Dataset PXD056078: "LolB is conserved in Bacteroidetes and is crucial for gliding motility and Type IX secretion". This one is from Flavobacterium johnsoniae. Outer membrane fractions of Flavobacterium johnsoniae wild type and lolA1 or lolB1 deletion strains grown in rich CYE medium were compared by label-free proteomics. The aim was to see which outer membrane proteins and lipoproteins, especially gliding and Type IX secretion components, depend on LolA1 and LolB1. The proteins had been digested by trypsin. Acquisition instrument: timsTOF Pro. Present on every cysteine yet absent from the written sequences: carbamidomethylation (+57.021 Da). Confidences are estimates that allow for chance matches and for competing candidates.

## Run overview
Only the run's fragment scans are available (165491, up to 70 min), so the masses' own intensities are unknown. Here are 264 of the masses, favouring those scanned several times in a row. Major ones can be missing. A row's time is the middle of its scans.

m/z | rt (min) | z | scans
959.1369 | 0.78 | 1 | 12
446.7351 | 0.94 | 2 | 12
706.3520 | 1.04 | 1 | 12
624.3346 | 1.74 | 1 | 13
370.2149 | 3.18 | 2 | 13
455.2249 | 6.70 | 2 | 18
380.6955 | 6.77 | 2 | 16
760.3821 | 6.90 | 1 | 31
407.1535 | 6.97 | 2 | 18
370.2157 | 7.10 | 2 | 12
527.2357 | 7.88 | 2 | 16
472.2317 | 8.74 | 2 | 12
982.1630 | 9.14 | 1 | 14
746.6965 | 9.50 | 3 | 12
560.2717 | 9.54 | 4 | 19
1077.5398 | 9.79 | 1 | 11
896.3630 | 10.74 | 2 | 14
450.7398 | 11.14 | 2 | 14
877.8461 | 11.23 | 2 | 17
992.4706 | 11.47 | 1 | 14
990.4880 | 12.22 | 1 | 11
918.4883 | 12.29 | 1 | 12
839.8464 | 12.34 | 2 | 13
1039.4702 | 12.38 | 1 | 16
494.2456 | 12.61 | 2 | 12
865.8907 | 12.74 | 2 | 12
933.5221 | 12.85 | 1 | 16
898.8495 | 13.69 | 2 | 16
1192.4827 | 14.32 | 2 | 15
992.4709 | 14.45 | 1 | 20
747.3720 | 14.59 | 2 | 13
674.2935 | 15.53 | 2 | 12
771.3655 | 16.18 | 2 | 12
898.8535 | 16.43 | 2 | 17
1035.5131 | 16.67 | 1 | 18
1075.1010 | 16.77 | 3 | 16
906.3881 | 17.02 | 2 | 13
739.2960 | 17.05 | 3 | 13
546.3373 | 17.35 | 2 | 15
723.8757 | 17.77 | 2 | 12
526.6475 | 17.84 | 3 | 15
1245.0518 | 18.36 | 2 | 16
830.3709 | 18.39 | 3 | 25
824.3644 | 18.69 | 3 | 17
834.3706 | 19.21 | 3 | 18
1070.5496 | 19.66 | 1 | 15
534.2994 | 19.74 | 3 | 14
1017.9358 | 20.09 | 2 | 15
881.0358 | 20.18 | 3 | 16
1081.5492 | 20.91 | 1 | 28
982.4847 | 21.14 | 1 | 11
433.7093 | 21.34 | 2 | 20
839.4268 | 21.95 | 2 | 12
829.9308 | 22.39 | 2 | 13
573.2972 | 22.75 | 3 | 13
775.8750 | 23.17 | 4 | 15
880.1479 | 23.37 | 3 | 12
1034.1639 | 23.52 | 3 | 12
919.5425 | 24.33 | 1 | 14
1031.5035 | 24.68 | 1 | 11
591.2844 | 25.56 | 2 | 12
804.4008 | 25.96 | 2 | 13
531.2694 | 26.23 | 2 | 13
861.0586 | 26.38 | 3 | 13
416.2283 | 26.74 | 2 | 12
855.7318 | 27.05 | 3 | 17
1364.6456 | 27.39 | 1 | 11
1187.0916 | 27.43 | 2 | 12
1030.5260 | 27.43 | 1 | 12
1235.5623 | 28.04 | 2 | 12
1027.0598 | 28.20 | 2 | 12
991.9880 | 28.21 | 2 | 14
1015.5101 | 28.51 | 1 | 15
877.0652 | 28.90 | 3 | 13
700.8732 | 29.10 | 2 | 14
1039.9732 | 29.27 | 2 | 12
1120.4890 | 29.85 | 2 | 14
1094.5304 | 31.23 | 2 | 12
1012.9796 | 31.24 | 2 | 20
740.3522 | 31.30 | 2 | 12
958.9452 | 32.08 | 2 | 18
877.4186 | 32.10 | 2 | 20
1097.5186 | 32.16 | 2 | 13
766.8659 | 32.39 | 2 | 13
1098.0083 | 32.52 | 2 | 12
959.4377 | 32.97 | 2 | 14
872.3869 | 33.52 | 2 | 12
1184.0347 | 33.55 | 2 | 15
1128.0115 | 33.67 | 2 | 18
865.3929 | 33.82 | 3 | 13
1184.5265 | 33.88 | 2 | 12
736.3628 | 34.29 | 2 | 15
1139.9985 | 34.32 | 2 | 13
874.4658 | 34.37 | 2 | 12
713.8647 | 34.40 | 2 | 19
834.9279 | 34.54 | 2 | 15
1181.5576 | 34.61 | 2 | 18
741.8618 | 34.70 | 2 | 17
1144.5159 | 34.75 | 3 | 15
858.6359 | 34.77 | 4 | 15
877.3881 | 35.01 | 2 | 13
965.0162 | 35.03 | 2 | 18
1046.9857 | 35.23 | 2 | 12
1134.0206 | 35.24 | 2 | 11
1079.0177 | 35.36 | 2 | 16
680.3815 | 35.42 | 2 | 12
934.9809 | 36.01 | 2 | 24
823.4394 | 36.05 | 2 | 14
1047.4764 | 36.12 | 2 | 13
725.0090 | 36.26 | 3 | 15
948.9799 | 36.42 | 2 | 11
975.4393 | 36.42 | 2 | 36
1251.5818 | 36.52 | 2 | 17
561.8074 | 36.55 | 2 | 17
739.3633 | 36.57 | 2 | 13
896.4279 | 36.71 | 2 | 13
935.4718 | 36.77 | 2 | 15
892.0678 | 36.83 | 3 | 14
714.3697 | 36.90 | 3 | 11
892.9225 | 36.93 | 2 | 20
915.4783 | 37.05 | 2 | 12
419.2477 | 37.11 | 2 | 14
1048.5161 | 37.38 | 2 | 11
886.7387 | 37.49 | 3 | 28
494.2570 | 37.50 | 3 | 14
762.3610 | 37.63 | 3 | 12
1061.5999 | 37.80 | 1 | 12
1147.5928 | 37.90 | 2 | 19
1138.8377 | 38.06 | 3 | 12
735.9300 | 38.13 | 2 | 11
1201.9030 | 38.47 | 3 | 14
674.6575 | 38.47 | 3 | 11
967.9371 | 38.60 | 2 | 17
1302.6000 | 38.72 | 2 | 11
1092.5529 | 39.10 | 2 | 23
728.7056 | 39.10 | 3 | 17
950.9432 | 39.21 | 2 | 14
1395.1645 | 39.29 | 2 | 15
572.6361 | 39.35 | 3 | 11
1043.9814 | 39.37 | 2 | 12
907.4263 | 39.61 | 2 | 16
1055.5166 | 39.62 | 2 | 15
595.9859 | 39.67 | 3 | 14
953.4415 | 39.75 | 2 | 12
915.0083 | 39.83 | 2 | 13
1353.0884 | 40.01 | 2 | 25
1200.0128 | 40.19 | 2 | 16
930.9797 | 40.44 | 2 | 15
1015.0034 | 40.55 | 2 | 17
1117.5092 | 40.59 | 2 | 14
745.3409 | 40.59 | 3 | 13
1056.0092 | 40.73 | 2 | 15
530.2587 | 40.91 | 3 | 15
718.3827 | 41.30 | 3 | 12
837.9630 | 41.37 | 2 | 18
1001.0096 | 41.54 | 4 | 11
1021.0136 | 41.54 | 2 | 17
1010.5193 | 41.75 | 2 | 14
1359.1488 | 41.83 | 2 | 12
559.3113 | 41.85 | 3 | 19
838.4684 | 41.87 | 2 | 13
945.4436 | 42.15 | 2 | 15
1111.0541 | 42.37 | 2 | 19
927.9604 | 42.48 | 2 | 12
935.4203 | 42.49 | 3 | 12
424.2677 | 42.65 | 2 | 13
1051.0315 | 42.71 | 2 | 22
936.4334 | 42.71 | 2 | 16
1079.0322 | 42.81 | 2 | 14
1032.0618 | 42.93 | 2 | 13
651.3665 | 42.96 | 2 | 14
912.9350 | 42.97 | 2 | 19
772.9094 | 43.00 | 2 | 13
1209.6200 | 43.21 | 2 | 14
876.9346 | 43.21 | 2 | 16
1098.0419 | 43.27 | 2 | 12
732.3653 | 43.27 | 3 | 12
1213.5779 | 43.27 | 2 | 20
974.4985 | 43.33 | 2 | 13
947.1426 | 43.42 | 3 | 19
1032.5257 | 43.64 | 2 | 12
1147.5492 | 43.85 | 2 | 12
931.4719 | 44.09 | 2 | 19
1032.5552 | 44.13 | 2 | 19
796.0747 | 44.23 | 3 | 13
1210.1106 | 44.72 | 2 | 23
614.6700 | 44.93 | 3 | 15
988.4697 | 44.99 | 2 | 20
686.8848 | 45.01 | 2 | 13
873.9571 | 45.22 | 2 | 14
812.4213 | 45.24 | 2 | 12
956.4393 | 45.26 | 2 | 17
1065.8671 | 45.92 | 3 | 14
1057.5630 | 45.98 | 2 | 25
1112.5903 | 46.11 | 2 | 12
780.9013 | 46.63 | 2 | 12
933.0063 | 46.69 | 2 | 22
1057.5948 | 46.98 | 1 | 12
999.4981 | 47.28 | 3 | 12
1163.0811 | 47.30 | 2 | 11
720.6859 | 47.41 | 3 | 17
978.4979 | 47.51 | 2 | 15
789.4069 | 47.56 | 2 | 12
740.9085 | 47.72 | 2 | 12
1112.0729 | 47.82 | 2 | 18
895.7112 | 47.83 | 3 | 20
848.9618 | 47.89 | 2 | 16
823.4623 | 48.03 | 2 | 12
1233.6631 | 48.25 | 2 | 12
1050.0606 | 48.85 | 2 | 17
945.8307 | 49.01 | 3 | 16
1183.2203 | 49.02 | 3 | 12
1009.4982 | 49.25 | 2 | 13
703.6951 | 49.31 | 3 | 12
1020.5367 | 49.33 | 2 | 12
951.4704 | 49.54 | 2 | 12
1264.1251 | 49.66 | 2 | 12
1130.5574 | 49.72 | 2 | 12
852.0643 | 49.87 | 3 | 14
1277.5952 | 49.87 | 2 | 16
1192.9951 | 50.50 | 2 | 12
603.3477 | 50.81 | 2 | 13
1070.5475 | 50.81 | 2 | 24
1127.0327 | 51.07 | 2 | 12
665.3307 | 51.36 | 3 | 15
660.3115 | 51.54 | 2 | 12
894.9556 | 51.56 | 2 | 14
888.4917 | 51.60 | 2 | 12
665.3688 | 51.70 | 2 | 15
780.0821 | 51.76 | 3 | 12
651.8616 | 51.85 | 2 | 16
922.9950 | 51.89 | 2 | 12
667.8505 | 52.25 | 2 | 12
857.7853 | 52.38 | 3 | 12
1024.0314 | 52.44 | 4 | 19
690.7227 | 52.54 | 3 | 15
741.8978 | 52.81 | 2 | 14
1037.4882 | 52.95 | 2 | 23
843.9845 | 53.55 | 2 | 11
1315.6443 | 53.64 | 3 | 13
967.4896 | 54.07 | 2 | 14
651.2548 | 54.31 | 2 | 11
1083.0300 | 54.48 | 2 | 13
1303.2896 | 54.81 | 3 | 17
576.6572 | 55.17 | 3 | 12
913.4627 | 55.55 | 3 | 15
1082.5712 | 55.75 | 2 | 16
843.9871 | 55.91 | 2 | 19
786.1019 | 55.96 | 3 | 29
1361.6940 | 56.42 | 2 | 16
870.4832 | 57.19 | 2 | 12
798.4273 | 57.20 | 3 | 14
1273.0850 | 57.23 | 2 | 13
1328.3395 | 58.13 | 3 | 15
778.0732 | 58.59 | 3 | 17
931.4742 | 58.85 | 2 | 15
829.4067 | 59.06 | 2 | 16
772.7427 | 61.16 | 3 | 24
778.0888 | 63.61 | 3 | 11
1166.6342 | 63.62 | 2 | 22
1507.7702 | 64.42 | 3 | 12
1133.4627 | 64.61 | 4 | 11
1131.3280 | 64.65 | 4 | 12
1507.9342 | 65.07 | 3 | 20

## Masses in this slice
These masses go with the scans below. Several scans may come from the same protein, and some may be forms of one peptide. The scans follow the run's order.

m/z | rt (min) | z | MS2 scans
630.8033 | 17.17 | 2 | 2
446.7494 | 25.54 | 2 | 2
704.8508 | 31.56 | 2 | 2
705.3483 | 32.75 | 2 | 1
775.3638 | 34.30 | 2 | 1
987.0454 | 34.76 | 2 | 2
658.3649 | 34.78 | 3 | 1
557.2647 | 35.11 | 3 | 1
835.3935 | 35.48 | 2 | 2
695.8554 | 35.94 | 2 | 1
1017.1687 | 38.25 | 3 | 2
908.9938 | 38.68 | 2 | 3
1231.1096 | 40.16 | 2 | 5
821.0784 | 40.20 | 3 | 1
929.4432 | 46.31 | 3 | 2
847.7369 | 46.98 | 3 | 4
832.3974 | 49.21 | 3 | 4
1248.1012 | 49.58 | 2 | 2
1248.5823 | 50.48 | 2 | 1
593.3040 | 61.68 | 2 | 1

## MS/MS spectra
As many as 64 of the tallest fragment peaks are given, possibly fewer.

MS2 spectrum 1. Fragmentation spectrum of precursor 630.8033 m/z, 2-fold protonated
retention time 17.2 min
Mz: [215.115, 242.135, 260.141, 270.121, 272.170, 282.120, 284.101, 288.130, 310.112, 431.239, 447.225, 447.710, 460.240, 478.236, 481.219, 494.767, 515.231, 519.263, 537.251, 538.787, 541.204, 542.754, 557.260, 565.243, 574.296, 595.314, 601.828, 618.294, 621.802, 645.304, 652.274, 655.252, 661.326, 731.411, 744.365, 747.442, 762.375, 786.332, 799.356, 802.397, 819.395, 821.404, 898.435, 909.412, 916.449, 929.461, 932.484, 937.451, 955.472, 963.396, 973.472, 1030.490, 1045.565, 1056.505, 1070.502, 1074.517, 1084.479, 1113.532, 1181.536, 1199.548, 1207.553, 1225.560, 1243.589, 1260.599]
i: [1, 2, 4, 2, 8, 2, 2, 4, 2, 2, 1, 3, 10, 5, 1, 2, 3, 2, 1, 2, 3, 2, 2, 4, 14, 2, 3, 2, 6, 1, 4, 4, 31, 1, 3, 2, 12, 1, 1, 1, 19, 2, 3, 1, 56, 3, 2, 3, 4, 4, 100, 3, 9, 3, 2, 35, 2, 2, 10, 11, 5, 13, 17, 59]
Best candidate: WTGPGTSNSTPR
ID confidence: 0.99
Source protein: SusC-like TonB-dependent receptor (Fjoh_2431, A5FH56)
Fragment ions: a2+ (260.141); b2-H2O+ (270.121); y2+ (272.170); b2+ (288.130); y10-H2O++ (478.236); b5-H2O+ (481.219); y5+ (574.296); parent-H2O++ (621.802); y6+ (661.326); y7-H2O+ (744.365); y7+ (762.375); y8+ (819.395); y9-H2O+ (898.435); y9+ (916.449); y10+ (973.472); y11-H2O+ (1056.505); y11+ (1074.517); parent+ (1260.599)

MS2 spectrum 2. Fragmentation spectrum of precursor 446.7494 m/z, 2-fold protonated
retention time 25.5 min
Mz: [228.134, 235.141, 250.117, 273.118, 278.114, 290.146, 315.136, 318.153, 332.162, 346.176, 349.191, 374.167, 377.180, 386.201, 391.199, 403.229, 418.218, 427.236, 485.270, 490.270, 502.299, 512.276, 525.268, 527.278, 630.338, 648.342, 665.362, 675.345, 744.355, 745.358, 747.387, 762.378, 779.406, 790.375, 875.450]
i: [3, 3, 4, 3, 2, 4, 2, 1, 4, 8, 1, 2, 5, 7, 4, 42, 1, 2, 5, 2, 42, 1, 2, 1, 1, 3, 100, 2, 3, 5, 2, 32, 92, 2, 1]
Best candidate: INYVLDR
ID confidence: 0.99
Source protein: SusC-like TonB-dependent receptor (Fjoh_2431, A5FH56)
Fragment ions: b2+ (228.134); internal NY-CO (250.117); y2-NH3+ (273.118); internal NY (278.114); y2+ (290.146); b3-NH3+ (374.167); internal NYV (377.180); y3-NH3+ (386.201); b3+ (391.199); y3+ (403.229); y4-NH3+ (485.270); b4+ (490.270); y4+ (502.299); y5-NH3+ (648.342); y5+ (665.362); y6-NH3+ (762.378); y6+ (779.406)

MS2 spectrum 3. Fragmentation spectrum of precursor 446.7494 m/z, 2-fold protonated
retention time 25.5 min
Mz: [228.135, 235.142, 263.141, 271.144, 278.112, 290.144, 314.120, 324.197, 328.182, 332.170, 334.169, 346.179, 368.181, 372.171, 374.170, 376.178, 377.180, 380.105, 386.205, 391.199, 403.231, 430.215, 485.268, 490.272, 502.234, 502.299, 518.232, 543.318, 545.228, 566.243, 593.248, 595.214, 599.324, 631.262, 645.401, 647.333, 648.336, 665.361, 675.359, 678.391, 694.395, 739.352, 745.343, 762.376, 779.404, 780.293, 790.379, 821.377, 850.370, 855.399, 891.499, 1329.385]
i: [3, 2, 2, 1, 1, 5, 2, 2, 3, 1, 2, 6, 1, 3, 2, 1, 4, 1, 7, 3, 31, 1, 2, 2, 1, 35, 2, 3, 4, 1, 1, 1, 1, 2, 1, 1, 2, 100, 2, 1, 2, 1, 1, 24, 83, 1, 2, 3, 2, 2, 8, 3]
The same precursor as scan 2 and at about the same time. Recurring here: that scan's b2+, b3+, b4+, y2+, y3+, y4+, y5+ and y6+.
Best candidate: INYVLDR
ID confidence: 0.99
Source protein: SusC-like TonB-dependent receptor (Fjoh_2431, A5FH56)
Fragment ions: b2+ (228.135); internal YV (263.141); internal NY (278.112); y2+ (290.144); b3-NH3+ (374.170); internal NYV (377.180); y3-NH3+ (386.205); b3+ (391.199); y3+ (403.231); y4-NH3+ (485.268); b4+ (490.272); y4+ (502.299); y5-NH3+ (648.336); y5+ (665.361); y6-NH3+ (762.376); y6+ (779.404)

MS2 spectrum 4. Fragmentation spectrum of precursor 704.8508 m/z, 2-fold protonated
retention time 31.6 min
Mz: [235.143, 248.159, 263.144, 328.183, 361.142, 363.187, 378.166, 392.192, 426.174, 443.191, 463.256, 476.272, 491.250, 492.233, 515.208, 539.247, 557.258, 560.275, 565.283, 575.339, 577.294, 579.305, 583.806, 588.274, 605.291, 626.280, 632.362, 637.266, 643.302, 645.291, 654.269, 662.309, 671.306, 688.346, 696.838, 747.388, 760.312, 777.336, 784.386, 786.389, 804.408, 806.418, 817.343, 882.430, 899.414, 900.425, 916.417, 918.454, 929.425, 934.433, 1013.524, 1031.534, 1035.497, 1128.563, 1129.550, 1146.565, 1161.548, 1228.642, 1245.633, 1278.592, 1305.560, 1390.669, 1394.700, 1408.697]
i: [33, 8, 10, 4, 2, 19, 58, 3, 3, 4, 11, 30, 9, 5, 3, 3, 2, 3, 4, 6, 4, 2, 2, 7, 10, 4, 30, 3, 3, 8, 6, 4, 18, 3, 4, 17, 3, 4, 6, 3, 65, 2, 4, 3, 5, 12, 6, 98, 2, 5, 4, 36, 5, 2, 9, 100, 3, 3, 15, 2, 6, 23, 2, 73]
Best candidate: YVDLNGDGVIDTK
ID confidence: 0.99
Source protein: SusC-like TonB-dependent receptor (Fjoh_2431, A5FH56)
Fragment ions: a2+ (235.143); y2+ (248.159); y3+ (363.187); b3+ (378.166); a4+ (463.256); y4+ (476.272); b4+ (491.250); y5+ (575.339); a5+ (577.294); b5+ (605.291); y6+ (632.362); b6-NH3+ (645.291); b6+ (662.309); y7+ (747.388); b7-NH3+ (760.312); b7+ (777.336); y8+ (804.408); b8-NH3+ (817.343); y9+ (918.454); y10-H2O+ (1013.524); y10+ (1031.534); y11-H2O+ (1128.563); y11+ (1146.565); b11+ (1161.548); y12+ (1245.633); parent+ (1408.697)

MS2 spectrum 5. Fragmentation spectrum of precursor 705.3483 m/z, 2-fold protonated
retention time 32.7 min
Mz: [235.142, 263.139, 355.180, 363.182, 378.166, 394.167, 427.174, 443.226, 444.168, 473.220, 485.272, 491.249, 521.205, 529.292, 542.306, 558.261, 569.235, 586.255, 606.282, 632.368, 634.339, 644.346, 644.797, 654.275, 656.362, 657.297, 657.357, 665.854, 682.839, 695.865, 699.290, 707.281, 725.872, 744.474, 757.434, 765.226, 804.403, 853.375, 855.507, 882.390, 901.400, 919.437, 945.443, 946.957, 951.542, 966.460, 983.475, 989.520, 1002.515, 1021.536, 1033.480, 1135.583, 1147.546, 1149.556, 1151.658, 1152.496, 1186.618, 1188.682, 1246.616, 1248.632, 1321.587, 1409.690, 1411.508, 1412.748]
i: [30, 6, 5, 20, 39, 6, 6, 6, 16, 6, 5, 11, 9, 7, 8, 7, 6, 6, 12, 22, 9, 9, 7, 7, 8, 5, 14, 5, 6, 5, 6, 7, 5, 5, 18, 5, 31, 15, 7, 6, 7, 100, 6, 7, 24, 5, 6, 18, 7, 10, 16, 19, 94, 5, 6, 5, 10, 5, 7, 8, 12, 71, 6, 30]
Compared with scan 4, this peptide measures about 0.99 Da heavier. The peaks in common include that scan's b3+, b4+, y6+ and y8+. Shifted by that mass: that scan's b5+ to 606.282, y9+ to 919.437, y11+ to 1147.546, y12+ to 1246.616.
Best candidate: YVDLN(deam)GDGVIDTK
ID confidence: 0.99
Source protein: SusC-like TonB-dependent receptor (Fjoh_2431, A5FH56)
Fragment ions: a2+ (235.142); b2+ (263.139); b3+ (378.166); b4+ (491.249); b5+ (606.282); y6+ (632.368); y8+ (804.403); y9+ (919.437); y11+ (1147.546); y12+ (1246.616)

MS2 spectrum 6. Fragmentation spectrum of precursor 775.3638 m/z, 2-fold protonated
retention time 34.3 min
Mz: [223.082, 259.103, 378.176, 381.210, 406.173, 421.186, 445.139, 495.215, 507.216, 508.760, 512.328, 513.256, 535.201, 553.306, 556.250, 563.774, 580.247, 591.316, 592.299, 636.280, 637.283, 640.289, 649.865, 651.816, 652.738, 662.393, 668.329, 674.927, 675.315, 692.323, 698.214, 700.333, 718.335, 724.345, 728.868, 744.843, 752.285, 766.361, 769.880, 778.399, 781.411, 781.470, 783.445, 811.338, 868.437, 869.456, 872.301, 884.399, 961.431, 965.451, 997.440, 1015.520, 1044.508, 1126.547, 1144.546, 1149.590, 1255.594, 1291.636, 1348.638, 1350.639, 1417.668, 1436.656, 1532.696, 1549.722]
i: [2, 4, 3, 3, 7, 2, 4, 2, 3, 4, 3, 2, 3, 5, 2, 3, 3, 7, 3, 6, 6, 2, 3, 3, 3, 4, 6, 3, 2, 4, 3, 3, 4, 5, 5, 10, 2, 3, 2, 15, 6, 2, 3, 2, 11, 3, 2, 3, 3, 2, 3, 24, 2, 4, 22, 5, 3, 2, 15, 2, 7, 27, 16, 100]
Best candidate: NSGFEFSIDYKDK
ID confidence: 0.99
Source protein: SusC-like TonB-dependent receptor (Fjoh_2431, A5FH56)
Fragment ions: b3+ (259.103); a4+ (378.176); b4+ (406.173); y4+ (553.306); y9-H2O++ (563.774); b11-NH3++ (636.280); y5+ (668.329); y12++ (718.335); b7-NH3+ (752.285); parent-H2O++ (766.361); y6+ (781.411); y7+ (868.437); b9+ (997.440); y8+ (1015.520); y9-H2O+ (1126.547); y9+ (1144.546); y10+ (1291.636); y11+ (1348.638); y12-H2O+ (1417.668); parent+ (1549.722)

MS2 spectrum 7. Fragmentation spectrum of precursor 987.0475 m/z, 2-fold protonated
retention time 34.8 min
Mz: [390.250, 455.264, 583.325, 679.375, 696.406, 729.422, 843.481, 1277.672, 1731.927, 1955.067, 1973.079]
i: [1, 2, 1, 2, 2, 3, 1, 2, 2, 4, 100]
Best candidate: IQNVQLGYTLNPEISKR
ID confidence: 0.90
Source protein: SusC-like TonB-dependent receptor (Fjoh_2431, A5FH56)
Fragment ions: y3+ (390.250); b4+ (455.264); b5+ (583.325); b6-NH3+ (679.375); b6+ (696.406); y6+ (729.422); y7+ (843.481); y11+ (1277.672); y15+ (1731.927); parent+ (1973.079)

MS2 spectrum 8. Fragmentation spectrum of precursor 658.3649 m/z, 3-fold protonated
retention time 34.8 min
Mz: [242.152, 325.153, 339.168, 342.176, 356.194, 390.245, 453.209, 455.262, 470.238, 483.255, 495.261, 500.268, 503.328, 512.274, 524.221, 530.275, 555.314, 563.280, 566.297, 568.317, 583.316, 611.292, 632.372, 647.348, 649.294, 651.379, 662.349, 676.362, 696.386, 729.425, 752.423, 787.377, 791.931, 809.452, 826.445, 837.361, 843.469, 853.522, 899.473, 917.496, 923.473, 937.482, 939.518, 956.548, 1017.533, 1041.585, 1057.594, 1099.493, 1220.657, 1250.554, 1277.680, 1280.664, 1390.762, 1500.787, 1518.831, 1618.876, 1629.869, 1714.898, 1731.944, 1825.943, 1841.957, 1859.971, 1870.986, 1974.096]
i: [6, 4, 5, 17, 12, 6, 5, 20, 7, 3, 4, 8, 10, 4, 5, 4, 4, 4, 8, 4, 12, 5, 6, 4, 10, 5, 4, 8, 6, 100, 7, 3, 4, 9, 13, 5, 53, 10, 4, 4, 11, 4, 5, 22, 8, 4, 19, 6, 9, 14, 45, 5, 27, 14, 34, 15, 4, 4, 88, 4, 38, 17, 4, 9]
The same neutral mass as scan 7, in a different charge state and at about the same time. Recurring here: scan 7's b4+, b5+, y3+, y6+, y7+, y11+ and y15+.
Best candidate: IQNVQLGYTLNPEISKR
ID confidence: 0.99
Source protein: SusC-like TonB-dependent receptor (Fjoh_2431, A5FH56)
Fragment ions: b2+ (242.152); b3-NH3+ (339.168); internal QNV (342.176); b3+ (356.194); y3+ (390.245); b4+ (455.262); internal QNVQ (470.238); y4+ (503.328); internal PEISK (555.314); b5-NH3+ (566.297); b5+ (583.316); y5+ (632.372); y6+ (729.425); y14++ (809.452); y7-NH3+ (826.445); y7+ (843.469); b8-NH3+ (899.473); y8-NH3+ (939.518); y8+ (956.548); b9+ (1017.533); y9+ (1057.594); y10+ (1220.657); y11+ (1277.680); y12+ (1390.762); y13-H2O+ (1500.787); y13+ (1518.831); y15-NH3+ (1714.898); y15+ (1731.944); y16-H2O+ (1841.957); y16+ (1859.971)

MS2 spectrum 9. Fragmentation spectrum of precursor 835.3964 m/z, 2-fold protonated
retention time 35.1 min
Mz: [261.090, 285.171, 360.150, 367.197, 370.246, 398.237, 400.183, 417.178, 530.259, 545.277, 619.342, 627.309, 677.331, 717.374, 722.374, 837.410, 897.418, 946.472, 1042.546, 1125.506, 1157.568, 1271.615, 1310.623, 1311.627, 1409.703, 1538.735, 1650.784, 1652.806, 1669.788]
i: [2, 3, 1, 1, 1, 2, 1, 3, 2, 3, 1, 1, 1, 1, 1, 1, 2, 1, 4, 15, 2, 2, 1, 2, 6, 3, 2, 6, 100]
Best candidate: MEVGKPMGYFYGYK
ID confidence: 0.99
Source protein: SusC-like TonB-dependent receptor (Fjoh_2431, A5FH56)
Fragment ions: b2+ (261.090); y3+ (367.197); b4+ (417.178); y4+ (530.259); b5+ (545.277); y10++ (627.309); y5+ (677.331); y7+ (897.418); y9+ (1125.506); y11+ (1310.623); y11+ isotope (1311.627); y12+ (1409.703); y13+ (1538.735)
Probably mixed in: GAVGINDPDIEVNVEK (2+), giving b5+ (398.237); y6+ (717.374); y9+ (1042.546); y10+ (1157.568); y11+ (1271.615)

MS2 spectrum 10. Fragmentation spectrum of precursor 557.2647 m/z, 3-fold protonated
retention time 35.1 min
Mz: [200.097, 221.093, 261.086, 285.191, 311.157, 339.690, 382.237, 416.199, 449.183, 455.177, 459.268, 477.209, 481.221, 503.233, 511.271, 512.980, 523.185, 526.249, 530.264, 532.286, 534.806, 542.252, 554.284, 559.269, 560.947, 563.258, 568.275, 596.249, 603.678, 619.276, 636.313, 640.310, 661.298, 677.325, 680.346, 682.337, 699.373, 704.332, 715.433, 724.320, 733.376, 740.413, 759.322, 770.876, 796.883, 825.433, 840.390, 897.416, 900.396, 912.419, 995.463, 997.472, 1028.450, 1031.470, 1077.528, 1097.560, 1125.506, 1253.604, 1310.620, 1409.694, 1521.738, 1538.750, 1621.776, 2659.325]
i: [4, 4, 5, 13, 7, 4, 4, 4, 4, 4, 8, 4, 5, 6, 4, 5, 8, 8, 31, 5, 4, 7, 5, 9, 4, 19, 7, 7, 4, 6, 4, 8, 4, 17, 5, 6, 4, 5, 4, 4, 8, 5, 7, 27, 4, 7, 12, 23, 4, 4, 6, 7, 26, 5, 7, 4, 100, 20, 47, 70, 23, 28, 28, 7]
Same neutral mass as scan 9, in a different charge state and at about the same time. Shared peaks include scan 9's b2+, y4+, y5+, y7+, y9+, y11+, y12+ and y13+.
Best candidate: MEVGKPMGYFYGYK
ID confidence: 0.99
Source protein: SusC-like TonB-dependent receptor (Fjoh_2431, A5FH56)
Fragment ions: internal GY (221.093); b2+ (261.086); internal VGK (285.191); internal PMGY (449.183); y4+ (530.264); y9++ (563.258); y5+ (677.325); internal PMGYFY (759.322); y6+ (840.390); y7+ (897.416); y8+ (1028.450); y9+ (1125.506); y10+ (1253.604); y11+ (1310.620); y12+ (1409.694); y13+ (1538.750)

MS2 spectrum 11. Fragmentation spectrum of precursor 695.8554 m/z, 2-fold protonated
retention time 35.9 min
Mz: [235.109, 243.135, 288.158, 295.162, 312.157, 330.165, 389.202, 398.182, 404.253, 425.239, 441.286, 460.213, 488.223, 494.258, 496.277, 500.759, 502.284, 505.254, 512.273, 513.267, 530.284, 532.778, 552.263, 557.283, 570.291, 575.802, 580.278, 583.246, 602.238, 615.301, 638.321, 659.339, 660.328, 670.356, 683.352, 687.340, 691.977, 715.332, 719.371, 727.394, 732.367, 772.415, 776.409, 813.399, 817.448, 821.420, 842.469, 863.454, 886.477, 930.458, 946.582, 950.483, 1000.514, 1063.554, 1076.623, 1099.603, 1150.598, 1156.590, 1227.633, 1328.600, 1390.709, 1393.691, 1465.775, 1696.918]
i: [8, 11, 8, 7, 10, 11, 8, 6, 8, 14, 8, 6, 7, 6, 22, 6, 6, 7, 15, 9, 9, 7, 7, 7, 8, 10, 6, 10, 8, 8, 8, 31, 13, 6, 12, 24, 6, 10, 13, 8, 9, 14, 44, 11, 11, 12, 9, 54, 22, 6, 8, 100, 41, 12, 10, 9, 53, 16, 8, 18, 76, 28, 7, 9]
Best candidate: YAGVNNLYTFTK
ID confidence: 0.99
Source protein: SusC-like TonB-dependent receptor (Fjoh_2431, A5FH56)
Fragment ions: b2+ (235.109); b5-NH3+ (488.223); y4+ (496.277); y8++ (500.759); y10-NH3++ (570.291); y5+ (659.339); parent-NH3++ (687.340); b7-NH3+ (715.332); b7+ (732.367); y6+ (772.415); y7+ (886.477); y8+ (1000.514); y10+ (1156.590); y11+ (1227.633); parent+ (1390.709)

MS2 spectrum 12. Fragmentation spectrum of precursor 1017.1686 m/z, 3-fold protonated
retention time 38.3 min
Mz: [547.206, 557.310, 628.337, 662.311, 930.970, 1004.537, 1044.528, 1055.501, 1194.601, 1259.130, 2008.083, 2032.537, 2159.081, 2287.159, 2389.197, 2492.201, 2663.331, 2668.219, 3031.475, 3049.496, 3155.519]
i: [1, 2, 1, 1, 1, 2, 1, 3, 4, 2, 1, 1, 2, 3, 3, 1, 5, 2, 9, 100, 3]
Best candidate: TDGIFQTQAEVDAHPSQVALGANAAPGDIR
ID confidence: 0.60
Source protein: SusC-like TonB-dependent receptor (Fjoh_2431, A5FH56), if the peptide is right
Fragment ions: y5+ (557.310); y6+ (628.337); b6+ (662.311); y21++ (1044.528); y24++ (1194.601); y22+ (2159.081); y23+ (2287.159); y26+ (2663.331); parent+ (3049.496)

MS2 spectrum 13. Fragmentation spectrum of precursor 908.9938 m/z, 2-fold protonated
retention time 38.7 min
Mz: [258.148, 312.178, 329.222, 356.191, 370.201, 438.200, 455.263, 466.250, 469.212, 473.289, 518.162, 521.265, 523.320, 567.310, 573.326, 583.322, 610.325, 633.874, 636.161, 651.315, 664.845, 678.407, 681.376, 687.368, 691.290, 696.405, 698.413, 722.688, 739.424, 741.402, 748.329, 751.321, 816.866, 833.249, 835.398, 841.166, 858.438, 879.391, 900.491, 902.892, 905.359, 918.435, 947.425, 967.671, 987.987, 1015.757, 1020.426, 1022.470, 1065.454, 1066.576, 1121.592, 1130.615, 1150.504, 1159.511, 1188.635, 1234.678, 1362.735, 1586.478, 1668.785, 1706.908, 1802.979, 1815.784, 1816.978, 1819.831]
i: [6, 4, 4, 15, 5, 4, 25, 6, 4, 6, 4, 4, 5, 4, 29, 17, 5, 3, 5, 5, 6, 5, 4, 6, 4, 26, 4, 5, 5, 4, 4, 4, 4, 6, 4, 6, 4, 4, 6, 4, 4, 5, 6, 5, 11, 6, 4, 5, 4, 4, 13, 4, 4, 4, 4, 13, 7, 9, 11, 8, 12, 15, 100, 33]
Relative to scan 8, this peptide measures about 156.10 Da lighter. The peaks in common include that scan's b3+, b4+ and b5+. Shifted by that mass: that scan's y6+ to 573.326 (y5+ here), y7+ to 687.368 (y6+ here), y11+ to 1121.592 (y10+ here), y12+ to 1234.678 (y11+ here), y13+ to 1362.735 (y12+ here).
Best candidate: IQNVQLGYTLNPEISK
ID confidence: 0.90
Source protein: SusC-like TonB-dependent receptor (Fjoh_2431, A5FH56)
Fragment ions: y3-H2O+ (329.222); b3+ (356.191); b4+ (455.263); y5+ (573.326); b5+ (583.322); y6+ (687.368); b6+ (696.405); parent-NH3++ (900.491); y10+ (1121.592); b10+ (1130.615); y11+ (1234.678); y12+ (1362.735); parent+ (1816.978)

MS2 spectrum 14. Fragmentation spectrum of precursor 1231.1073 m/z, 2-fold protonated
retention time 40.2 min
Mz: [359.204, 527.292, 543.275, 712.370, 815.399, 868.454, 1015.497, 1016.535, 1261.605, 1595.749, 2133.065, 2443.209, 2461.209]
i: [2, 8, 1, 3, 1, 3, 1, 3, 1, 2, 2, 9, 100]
Best candidate: VTEVNNGTGFIEGGAFGVGQPAPSR
ID confidence: 0.90
Source protein: SusC-like TonB-dependent receptor (Fjoh_2431, A5FH56)
Fragment ions: y3+ (359.204); y5+ (527.292); b5+ (543.275); y7+ (712.370); b8+ (815.399); y9+ (868.454); b12+ (1261.605); parent+ (2461.209)

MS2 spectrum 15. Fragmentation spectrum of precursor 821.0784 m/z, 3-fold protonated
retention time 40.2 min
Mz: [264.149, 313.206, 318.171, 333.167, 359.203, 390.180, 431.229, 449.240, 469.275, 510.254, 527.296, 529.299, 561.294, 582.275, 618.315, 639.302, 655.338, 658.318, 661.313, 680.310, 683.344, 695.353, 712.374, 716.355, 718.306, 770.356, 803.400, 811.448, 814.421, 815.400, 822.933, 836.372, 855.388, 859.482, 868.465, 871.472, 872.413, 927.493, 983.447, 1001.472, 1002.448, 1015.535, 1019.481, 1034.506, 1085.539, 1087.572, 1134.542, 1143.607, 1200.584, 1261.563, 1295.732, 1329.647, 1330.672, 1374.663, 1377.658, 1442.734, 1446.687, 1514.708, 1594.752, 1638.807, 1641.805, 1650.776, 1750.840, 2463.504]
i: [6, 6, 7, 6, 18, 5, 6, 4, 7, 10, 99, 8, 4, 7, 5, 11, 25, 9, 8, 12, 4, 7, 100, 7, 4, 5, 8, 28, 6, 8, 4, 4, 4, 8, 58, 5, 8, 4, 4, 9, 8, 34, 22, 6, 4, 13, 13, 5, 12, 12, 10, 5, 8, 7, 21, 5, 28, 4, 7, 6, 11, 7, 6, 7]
Same neutral mass as scan 14, in a different charge state and at about the same time. The peaks in common include scan 14's b8+, y3+, y5+, y7+ and y9+.
Best candidate: VTEVNNGTGFIEGGAFGVGQPAPSR
ID confidence: 0.90
Source protein: SusC-like TonB-dependent receptor (Fjoh_2431, A5FH56)
Fragment ions: y5++ (264.149); y3+ (359.203); y5+ (527.296); b6-H2O+ (639.302); y7-NH3+ (695.353); y7+ (712.374); y8+ (811.448); b8+ (815.400); b9-NH3+ (855.388); y9+ (868.465); b9+ (872.413); b10-H2O+ (1001.472); b10-NH3+ (1002.448); y10+ (1015.535); b10+ (1019.481); y12+ (1143.607); y14+ (1329.647); y15+ (1442.734); b15+ (1446.687); b17+ (1650.776)

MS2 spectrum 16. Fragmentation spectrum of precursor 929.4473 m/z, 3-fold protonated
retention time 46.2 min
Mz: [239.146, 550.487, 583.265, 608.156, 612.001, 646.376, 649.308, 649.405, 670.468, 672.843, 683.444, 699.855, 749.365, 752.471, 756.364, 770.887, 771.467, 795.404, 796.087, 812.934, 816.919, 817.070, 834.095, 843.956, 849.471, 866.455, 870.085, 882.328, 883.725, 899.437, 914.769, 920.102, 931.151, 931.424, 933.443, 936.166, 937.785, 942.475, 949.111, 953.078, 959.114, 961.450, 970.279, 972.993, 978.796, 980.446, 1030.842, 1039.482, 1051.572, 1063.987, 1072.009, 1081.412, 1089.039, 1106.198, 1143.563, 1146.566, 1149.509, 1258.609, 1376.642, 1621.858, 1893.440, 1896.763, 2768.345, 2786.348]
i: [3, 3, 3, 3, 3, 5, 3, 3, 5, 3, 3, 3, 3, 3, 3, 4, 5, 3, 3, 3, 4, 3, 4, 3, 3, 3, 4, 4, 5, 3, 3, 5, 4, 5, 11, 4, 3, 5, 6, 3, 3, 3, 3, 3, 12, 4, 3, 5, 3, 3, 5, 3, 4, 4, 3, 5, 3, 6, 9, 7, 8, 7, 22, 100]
Best candidate: YKGFDPGASNGAPIGGGIDYGFYPIPR
ID confidence: 0.45
Alternatives: NEPGSITFQADEVNVGYLETEAFKK (0.10)
Different peptides fit this precursor.
Source protein: SusC-like TonB-dependent receptor (Fjoh_2431, A5FH56), if the peptide is right
Fragment ions (top candidate): b12++ (583.265); y7+ (849.471); y17-H2O++ (866.455); y15+ (1621.858); parent+ (2786.348)

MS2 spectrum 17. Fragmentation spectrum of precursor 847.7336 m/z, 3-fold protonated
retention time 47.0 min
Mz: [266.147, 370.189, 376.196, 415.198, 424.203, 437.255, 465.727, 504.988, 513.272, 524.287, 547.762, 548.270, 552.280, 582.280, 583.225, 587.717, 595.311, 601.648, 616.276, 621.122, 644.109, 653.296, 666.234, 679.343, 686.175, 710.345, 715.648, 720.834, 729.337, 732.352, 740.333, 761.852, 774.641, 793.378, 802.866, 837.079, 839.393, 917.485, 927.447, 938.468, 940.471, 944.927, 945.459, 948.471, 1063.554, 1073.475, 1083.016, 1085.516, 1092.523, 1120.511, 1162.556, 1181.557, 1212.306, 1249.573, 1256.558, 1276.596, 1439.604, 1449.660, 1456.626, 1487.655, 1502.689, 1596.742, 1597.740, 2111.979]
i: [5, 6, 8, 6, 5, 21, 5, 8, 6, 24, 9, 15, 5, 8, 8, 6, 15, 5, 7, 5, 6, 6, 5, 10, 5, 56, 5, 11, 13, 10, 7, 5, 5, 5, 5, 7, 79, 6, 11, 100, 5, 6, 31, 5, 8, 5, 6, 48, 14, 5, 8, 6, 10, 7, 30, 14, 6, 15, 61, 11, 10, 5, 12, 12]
Best candidate: VTTGATSNNVFSNYFVEDASYVR
ID confidence: 0.99
Source protein: SusC-like TonB-dependent receptor (Fjoh_2431, A5FH56)
Fragment ions: y3+ (437.255); b6-H2O+ (513.272); y4+ (524.287); y5+ (595.311); y10-NH3++ (616.276); y6+ (710.345); b8+ (732.352); y7+ (839.393); b10-H2O+ (927.447); y8+ (938.468); b10+ (945.459); y19-H2O++ (1083.016); y9+ (1085.516); b11+ (1092.523); y20++ (1120.511); b12-NH3+ (1162.556); b13-NH3+ (1276.596); y12+ (1449.660); y13+ (1596.742); y18+ (2111.979)

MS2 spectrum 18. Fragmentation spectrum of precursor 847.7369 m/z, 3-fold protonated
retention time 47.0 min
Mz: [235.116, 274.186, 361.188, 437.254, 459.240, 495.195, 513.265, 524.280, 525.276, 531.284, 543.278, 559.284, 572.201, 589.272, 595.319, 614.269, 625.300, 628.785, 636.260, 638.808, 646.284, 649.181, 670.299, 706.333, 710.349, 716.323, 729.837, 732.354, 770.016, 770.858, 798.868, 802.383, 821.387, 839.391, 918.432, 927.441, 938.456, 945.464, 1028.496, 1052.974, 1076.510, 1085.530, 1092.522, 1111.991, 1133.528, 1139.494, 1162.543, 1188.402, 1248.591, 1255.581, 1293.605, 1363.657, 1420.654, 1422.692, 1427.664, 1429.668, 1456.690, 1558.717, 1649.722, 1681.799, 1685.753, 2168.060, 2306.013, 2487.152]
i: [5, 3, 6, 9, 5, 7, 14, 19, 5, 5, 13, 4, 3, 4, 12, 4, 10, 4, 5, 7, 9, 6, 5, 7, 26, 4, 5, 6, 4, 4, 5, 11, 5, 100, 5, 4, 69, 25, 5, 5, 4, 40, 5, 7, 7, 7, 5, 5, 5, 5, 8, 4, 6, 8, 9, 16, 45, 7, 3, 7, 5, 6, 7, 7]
The same precursor as scan 17 and at about the same time. Shared peaks include scan 17's b11+, y3+, y4+, y5+, y6+, y7+, y8+ and y9+.
Best candidate: VTTGATSNNVFSNYFVEDASYVR
ID confidence: 0.99
Source protein: SusC-like TonB-dependent receptor (Fjoh_2431, A5FH56)
Fragment ions: y2+ (274.186); internal NVF (361.188); y3+ (437.254); b6-H2O+ (513.265); y4+ (524.280); b6+ (531.284); y5+ (595.319); y6+ (710.349); y12-H2O++ (716.323); b8+ (732.354); y13++ (798.868); y7-H2O+ (821.387); y7+ (839.391); b10-H2O+ (927.441); y8+ (938.456); b10+ (945.464); y9+ (1085.530); b11+ (1092.522); y20-NH3++ (1111.991); b12-NH3+ (1162.543); y10+ (1248.591); b13+ (1293.605); b14+ (1456.690); b16-NH3+ (1685.753)

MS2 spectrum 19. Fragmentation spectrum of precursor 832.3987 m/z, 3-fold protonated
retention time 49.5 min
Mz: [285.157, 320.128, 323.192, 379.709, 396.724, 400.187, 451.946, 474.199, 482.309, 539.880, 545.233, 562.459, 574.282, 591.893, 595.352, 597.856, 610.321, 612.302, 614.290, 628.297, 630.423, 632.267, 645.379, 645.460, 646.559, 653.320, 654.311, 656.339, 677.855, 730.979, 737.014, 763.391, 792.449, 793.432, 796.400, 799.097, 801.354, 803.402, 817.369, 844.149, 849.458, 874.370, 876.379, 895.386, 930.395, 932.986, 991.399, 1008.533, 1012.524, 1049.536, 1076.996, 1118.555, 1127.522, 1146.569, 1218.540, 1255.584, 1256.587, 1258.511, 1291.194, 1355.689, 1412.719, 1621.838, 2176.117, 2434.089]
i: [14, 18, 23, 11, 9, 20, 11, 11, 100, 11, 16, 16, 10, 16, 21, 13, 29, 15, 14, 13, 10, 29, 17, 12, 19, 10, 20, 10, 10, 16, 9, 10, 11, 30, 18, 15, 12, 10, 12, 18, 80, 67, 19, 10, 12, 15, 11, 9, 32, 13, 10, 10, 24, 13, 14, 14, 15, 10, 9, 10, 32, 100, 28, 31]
Best candidate: GFDPGASNGAPIGGGIDYGFYPIPR
ID confidence: 0.99
Source protein: SusC-like TonB-dependent receptor (Fjoh_2431, A5FH56)
Fragment ions: internal IGGG (285.157); b3+ (320.128); y5++ (323.192); y6++ (396.724); b5+ (474.199); y4+ (482.309); b6+ (545.233); y10-NH3++ (612.302); b7+ (632.267); y5+ (645.379); y12++ (677.855); y6+ (792.449); y7+ (849.458); b10+ (874.370); y8+ (1012.524); b15+ (1255.584); b15+ isotope (1256.587); y15+ (1621.838); y22+ (2176.117)

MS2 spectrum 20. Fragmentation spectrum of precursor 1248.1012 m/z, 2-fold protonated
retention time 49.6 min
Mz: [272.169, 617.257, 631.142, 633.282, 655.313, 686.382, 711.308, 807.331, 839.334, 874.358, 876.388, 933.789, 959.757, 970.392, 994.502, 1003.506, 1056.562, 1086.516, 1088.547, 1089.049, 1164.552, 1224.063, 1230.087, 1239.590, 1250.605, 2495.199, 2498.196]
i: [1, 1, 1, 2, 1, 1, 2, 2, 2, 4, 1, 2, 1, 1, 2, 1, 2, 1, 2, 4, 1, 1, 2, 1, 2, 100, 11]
Best candidate: GFDPGASNGAPIGGGIDYGFYPIPR
ID confidence: 0.60
Source protein: SusC-like TonB-dependent receptor (Fjoh_2431, A5FH56), if the peptide is right
Fragment ions: y2+ (272.169); b10+ (874.358); y22++ (1088.547); y22++ isotope (1089.049); parent-NH3++ (1239.590); parent+ (2495.199)

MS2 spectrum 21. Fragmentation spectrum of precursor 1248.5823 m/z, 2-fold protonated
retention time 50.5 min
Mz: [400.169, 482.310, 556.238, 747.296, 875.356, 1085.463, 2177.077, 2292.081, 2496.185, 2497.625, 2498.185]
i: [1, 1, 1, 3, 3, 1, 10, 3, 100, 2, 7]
Relative to scan 19, the neutral mass is about 0.98 Da heavier. The peaks in common include that scan's y4+. Moved by the same mass: that scan's b10+ to 875.356, y22+ to 2177.077.
Best candidate: GFDPGASN(deam)GAPIGGGIDYGFYPIPR
ID confidence: 0.55
Source protein: SusC-like TonB-dependent receptor (Fjoh_2431, A5FH56), if the peptide is right
Fragment ions: y4+ (482.310); b8+ (747.296); b10+ (875.356); y22+ (2177.077); y23+ (2292.081); parent+ (2496.185)

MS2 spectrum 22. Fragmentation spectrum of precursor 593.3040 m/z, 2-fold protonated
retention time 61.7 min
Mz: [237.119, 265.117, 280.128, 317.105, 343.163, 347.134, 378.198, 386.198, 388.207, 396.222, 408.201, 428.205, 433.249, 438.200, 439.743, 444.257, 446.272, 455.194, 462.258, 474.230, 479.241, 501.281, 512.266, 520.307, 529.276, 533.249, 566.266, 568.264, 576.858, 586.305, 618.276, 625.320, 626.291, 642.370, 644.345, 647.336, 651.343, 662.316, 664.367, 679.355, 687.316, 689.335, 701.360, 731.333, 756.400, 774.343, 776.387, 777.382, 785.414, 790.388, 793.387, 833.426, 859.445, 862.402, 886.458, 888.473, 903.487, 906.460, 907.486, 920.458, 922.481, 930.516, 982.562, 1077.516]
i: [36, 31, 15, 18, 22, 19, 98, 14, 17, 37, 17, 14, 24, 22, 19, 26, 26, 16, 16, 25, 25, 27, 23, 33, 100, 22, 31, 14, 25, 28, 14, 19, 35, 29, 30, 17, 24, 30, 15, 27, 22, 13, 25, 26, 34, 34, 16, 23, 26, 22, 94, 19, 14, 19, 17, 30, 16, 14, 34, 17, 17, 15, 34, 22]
Best candidate: TYLMGLNINF
ID confidence: 0.99
Source protein: SusC-like TonB-dependent receptor (Fjoh_2431, A5FH56)
Fragment ions: a2+ (237.119); b2+ (265.117); y2+ (280.128); b3+ (378.198); b5+ (566.266); b6+ (679.355); b7+ (793.387); b8-H2O+ (888.473); b8+ (906.460)

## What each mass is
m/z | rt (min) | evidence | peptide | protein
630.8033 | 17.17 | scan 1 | WTGPGTSNSTPR | SusC-like TonB-dependent receptor (A5FH56)
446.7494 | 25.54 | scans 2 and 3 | INYVLDR | SusC-like TonB-dependent receptor (A5FH56)
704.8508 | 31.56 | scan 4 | YVDLNGDGVIDTK | SusC-like TonB-dependent receptor (A5FH56)
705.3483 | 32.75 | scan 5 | YVDLN(deam)GDGVIDTK | SusC-like TonB-dependent receptor (A5FH56)
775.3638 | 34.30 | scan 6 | NSGFEFSIDYKDK | SusC-like TonB-dependent receptor (A5FH56)
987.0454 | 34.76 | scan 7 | IQNVQLGYTLNPEISKR | SusC-like TonB-dependent receptor (A5FH56)
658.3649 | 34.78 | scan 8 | IQNVQLGYTLNPEISKR | SusC-like TonB-dependent receptor (A5FH56)
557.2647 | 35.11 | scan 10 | MEVGKPMGYFYGYK | SusC-like TonB-dependent receptor (A5FH56)
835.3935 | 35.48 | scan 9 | MEVGKPMGYFYGYK | SusC-like TonB-dependent receptor (A5FH56)
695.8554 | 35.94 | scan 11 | YAGVNNLYTFTK | SusC-like TonB-dependent receptor (A5FH56)
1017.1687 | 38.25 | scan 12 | TDGIFQTQAEVDAHPSQVALGANAAPGDIR (uncertain) | SusC-like TonB-dependent receptor (A5FH56), if the peptide is right
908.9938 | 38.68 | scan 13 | IQNVQLGYTLNPEISK | SusC-like TonB-dependent receptor (A5FH56)
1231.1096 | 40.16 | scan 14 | VTEVNNGTGFIEGGAFGVGQPAPSR | SusC-like TonB-dependent receptor (A5FH56)
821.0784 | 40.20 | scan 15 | VTEVNNGTGFIEGGAFGVGQPAPSR | SusC-like TonB-dependent receptor (A5FH56)
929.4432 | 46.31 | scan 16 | YKGFDPGASNGAPIGGGIDYGFYPIPR (only a guess) | SusC-like TonB-dependent receptor (A5FH56), if the peptide is right
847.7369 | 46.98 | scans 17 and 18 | VTTGATSNNVFSNYFVEDASYVR | SusC-like TonB-dependent receptor (A5FH56)
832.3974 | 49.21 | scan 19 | GFDPGASNGAPIGGGIDYGFYPIPR | SusC-like TonB-dependent receptor (A5FH56)
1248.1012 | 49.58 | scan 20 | GFDPGASNGAPIGGGIDYGFYPIPR (uncertain) | SusC-like TonB-dependent receptor (A5FH56), if the peptide is right
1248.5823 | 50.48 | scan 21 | GFDPGASN(deam)GAPIGGGIDYGFYPIPR (uncertain) | SusC-like TonB-dependent receptor (A5FH56), if the peptide is right
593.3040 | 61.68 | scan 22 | TYLMGLNINF | SusC-like TonB-dependent receptor (A5FH56)

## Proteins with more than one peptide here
- Scans 1, 2, 3, 4, 5, 6, 7, 8, 9, 10, 11, 13, 14, 15, 17, 18, 19 and 22: 12 peptides of SusC-like TonB-dependent receptor (Fjoh_2431, A5FH56). These scans cover residues 730-742, 762-800, 831-843, 896-954, 963-974 and 977-1011 of its 1011 residues. Scans 12, 16, 20 and 21 may belong here too.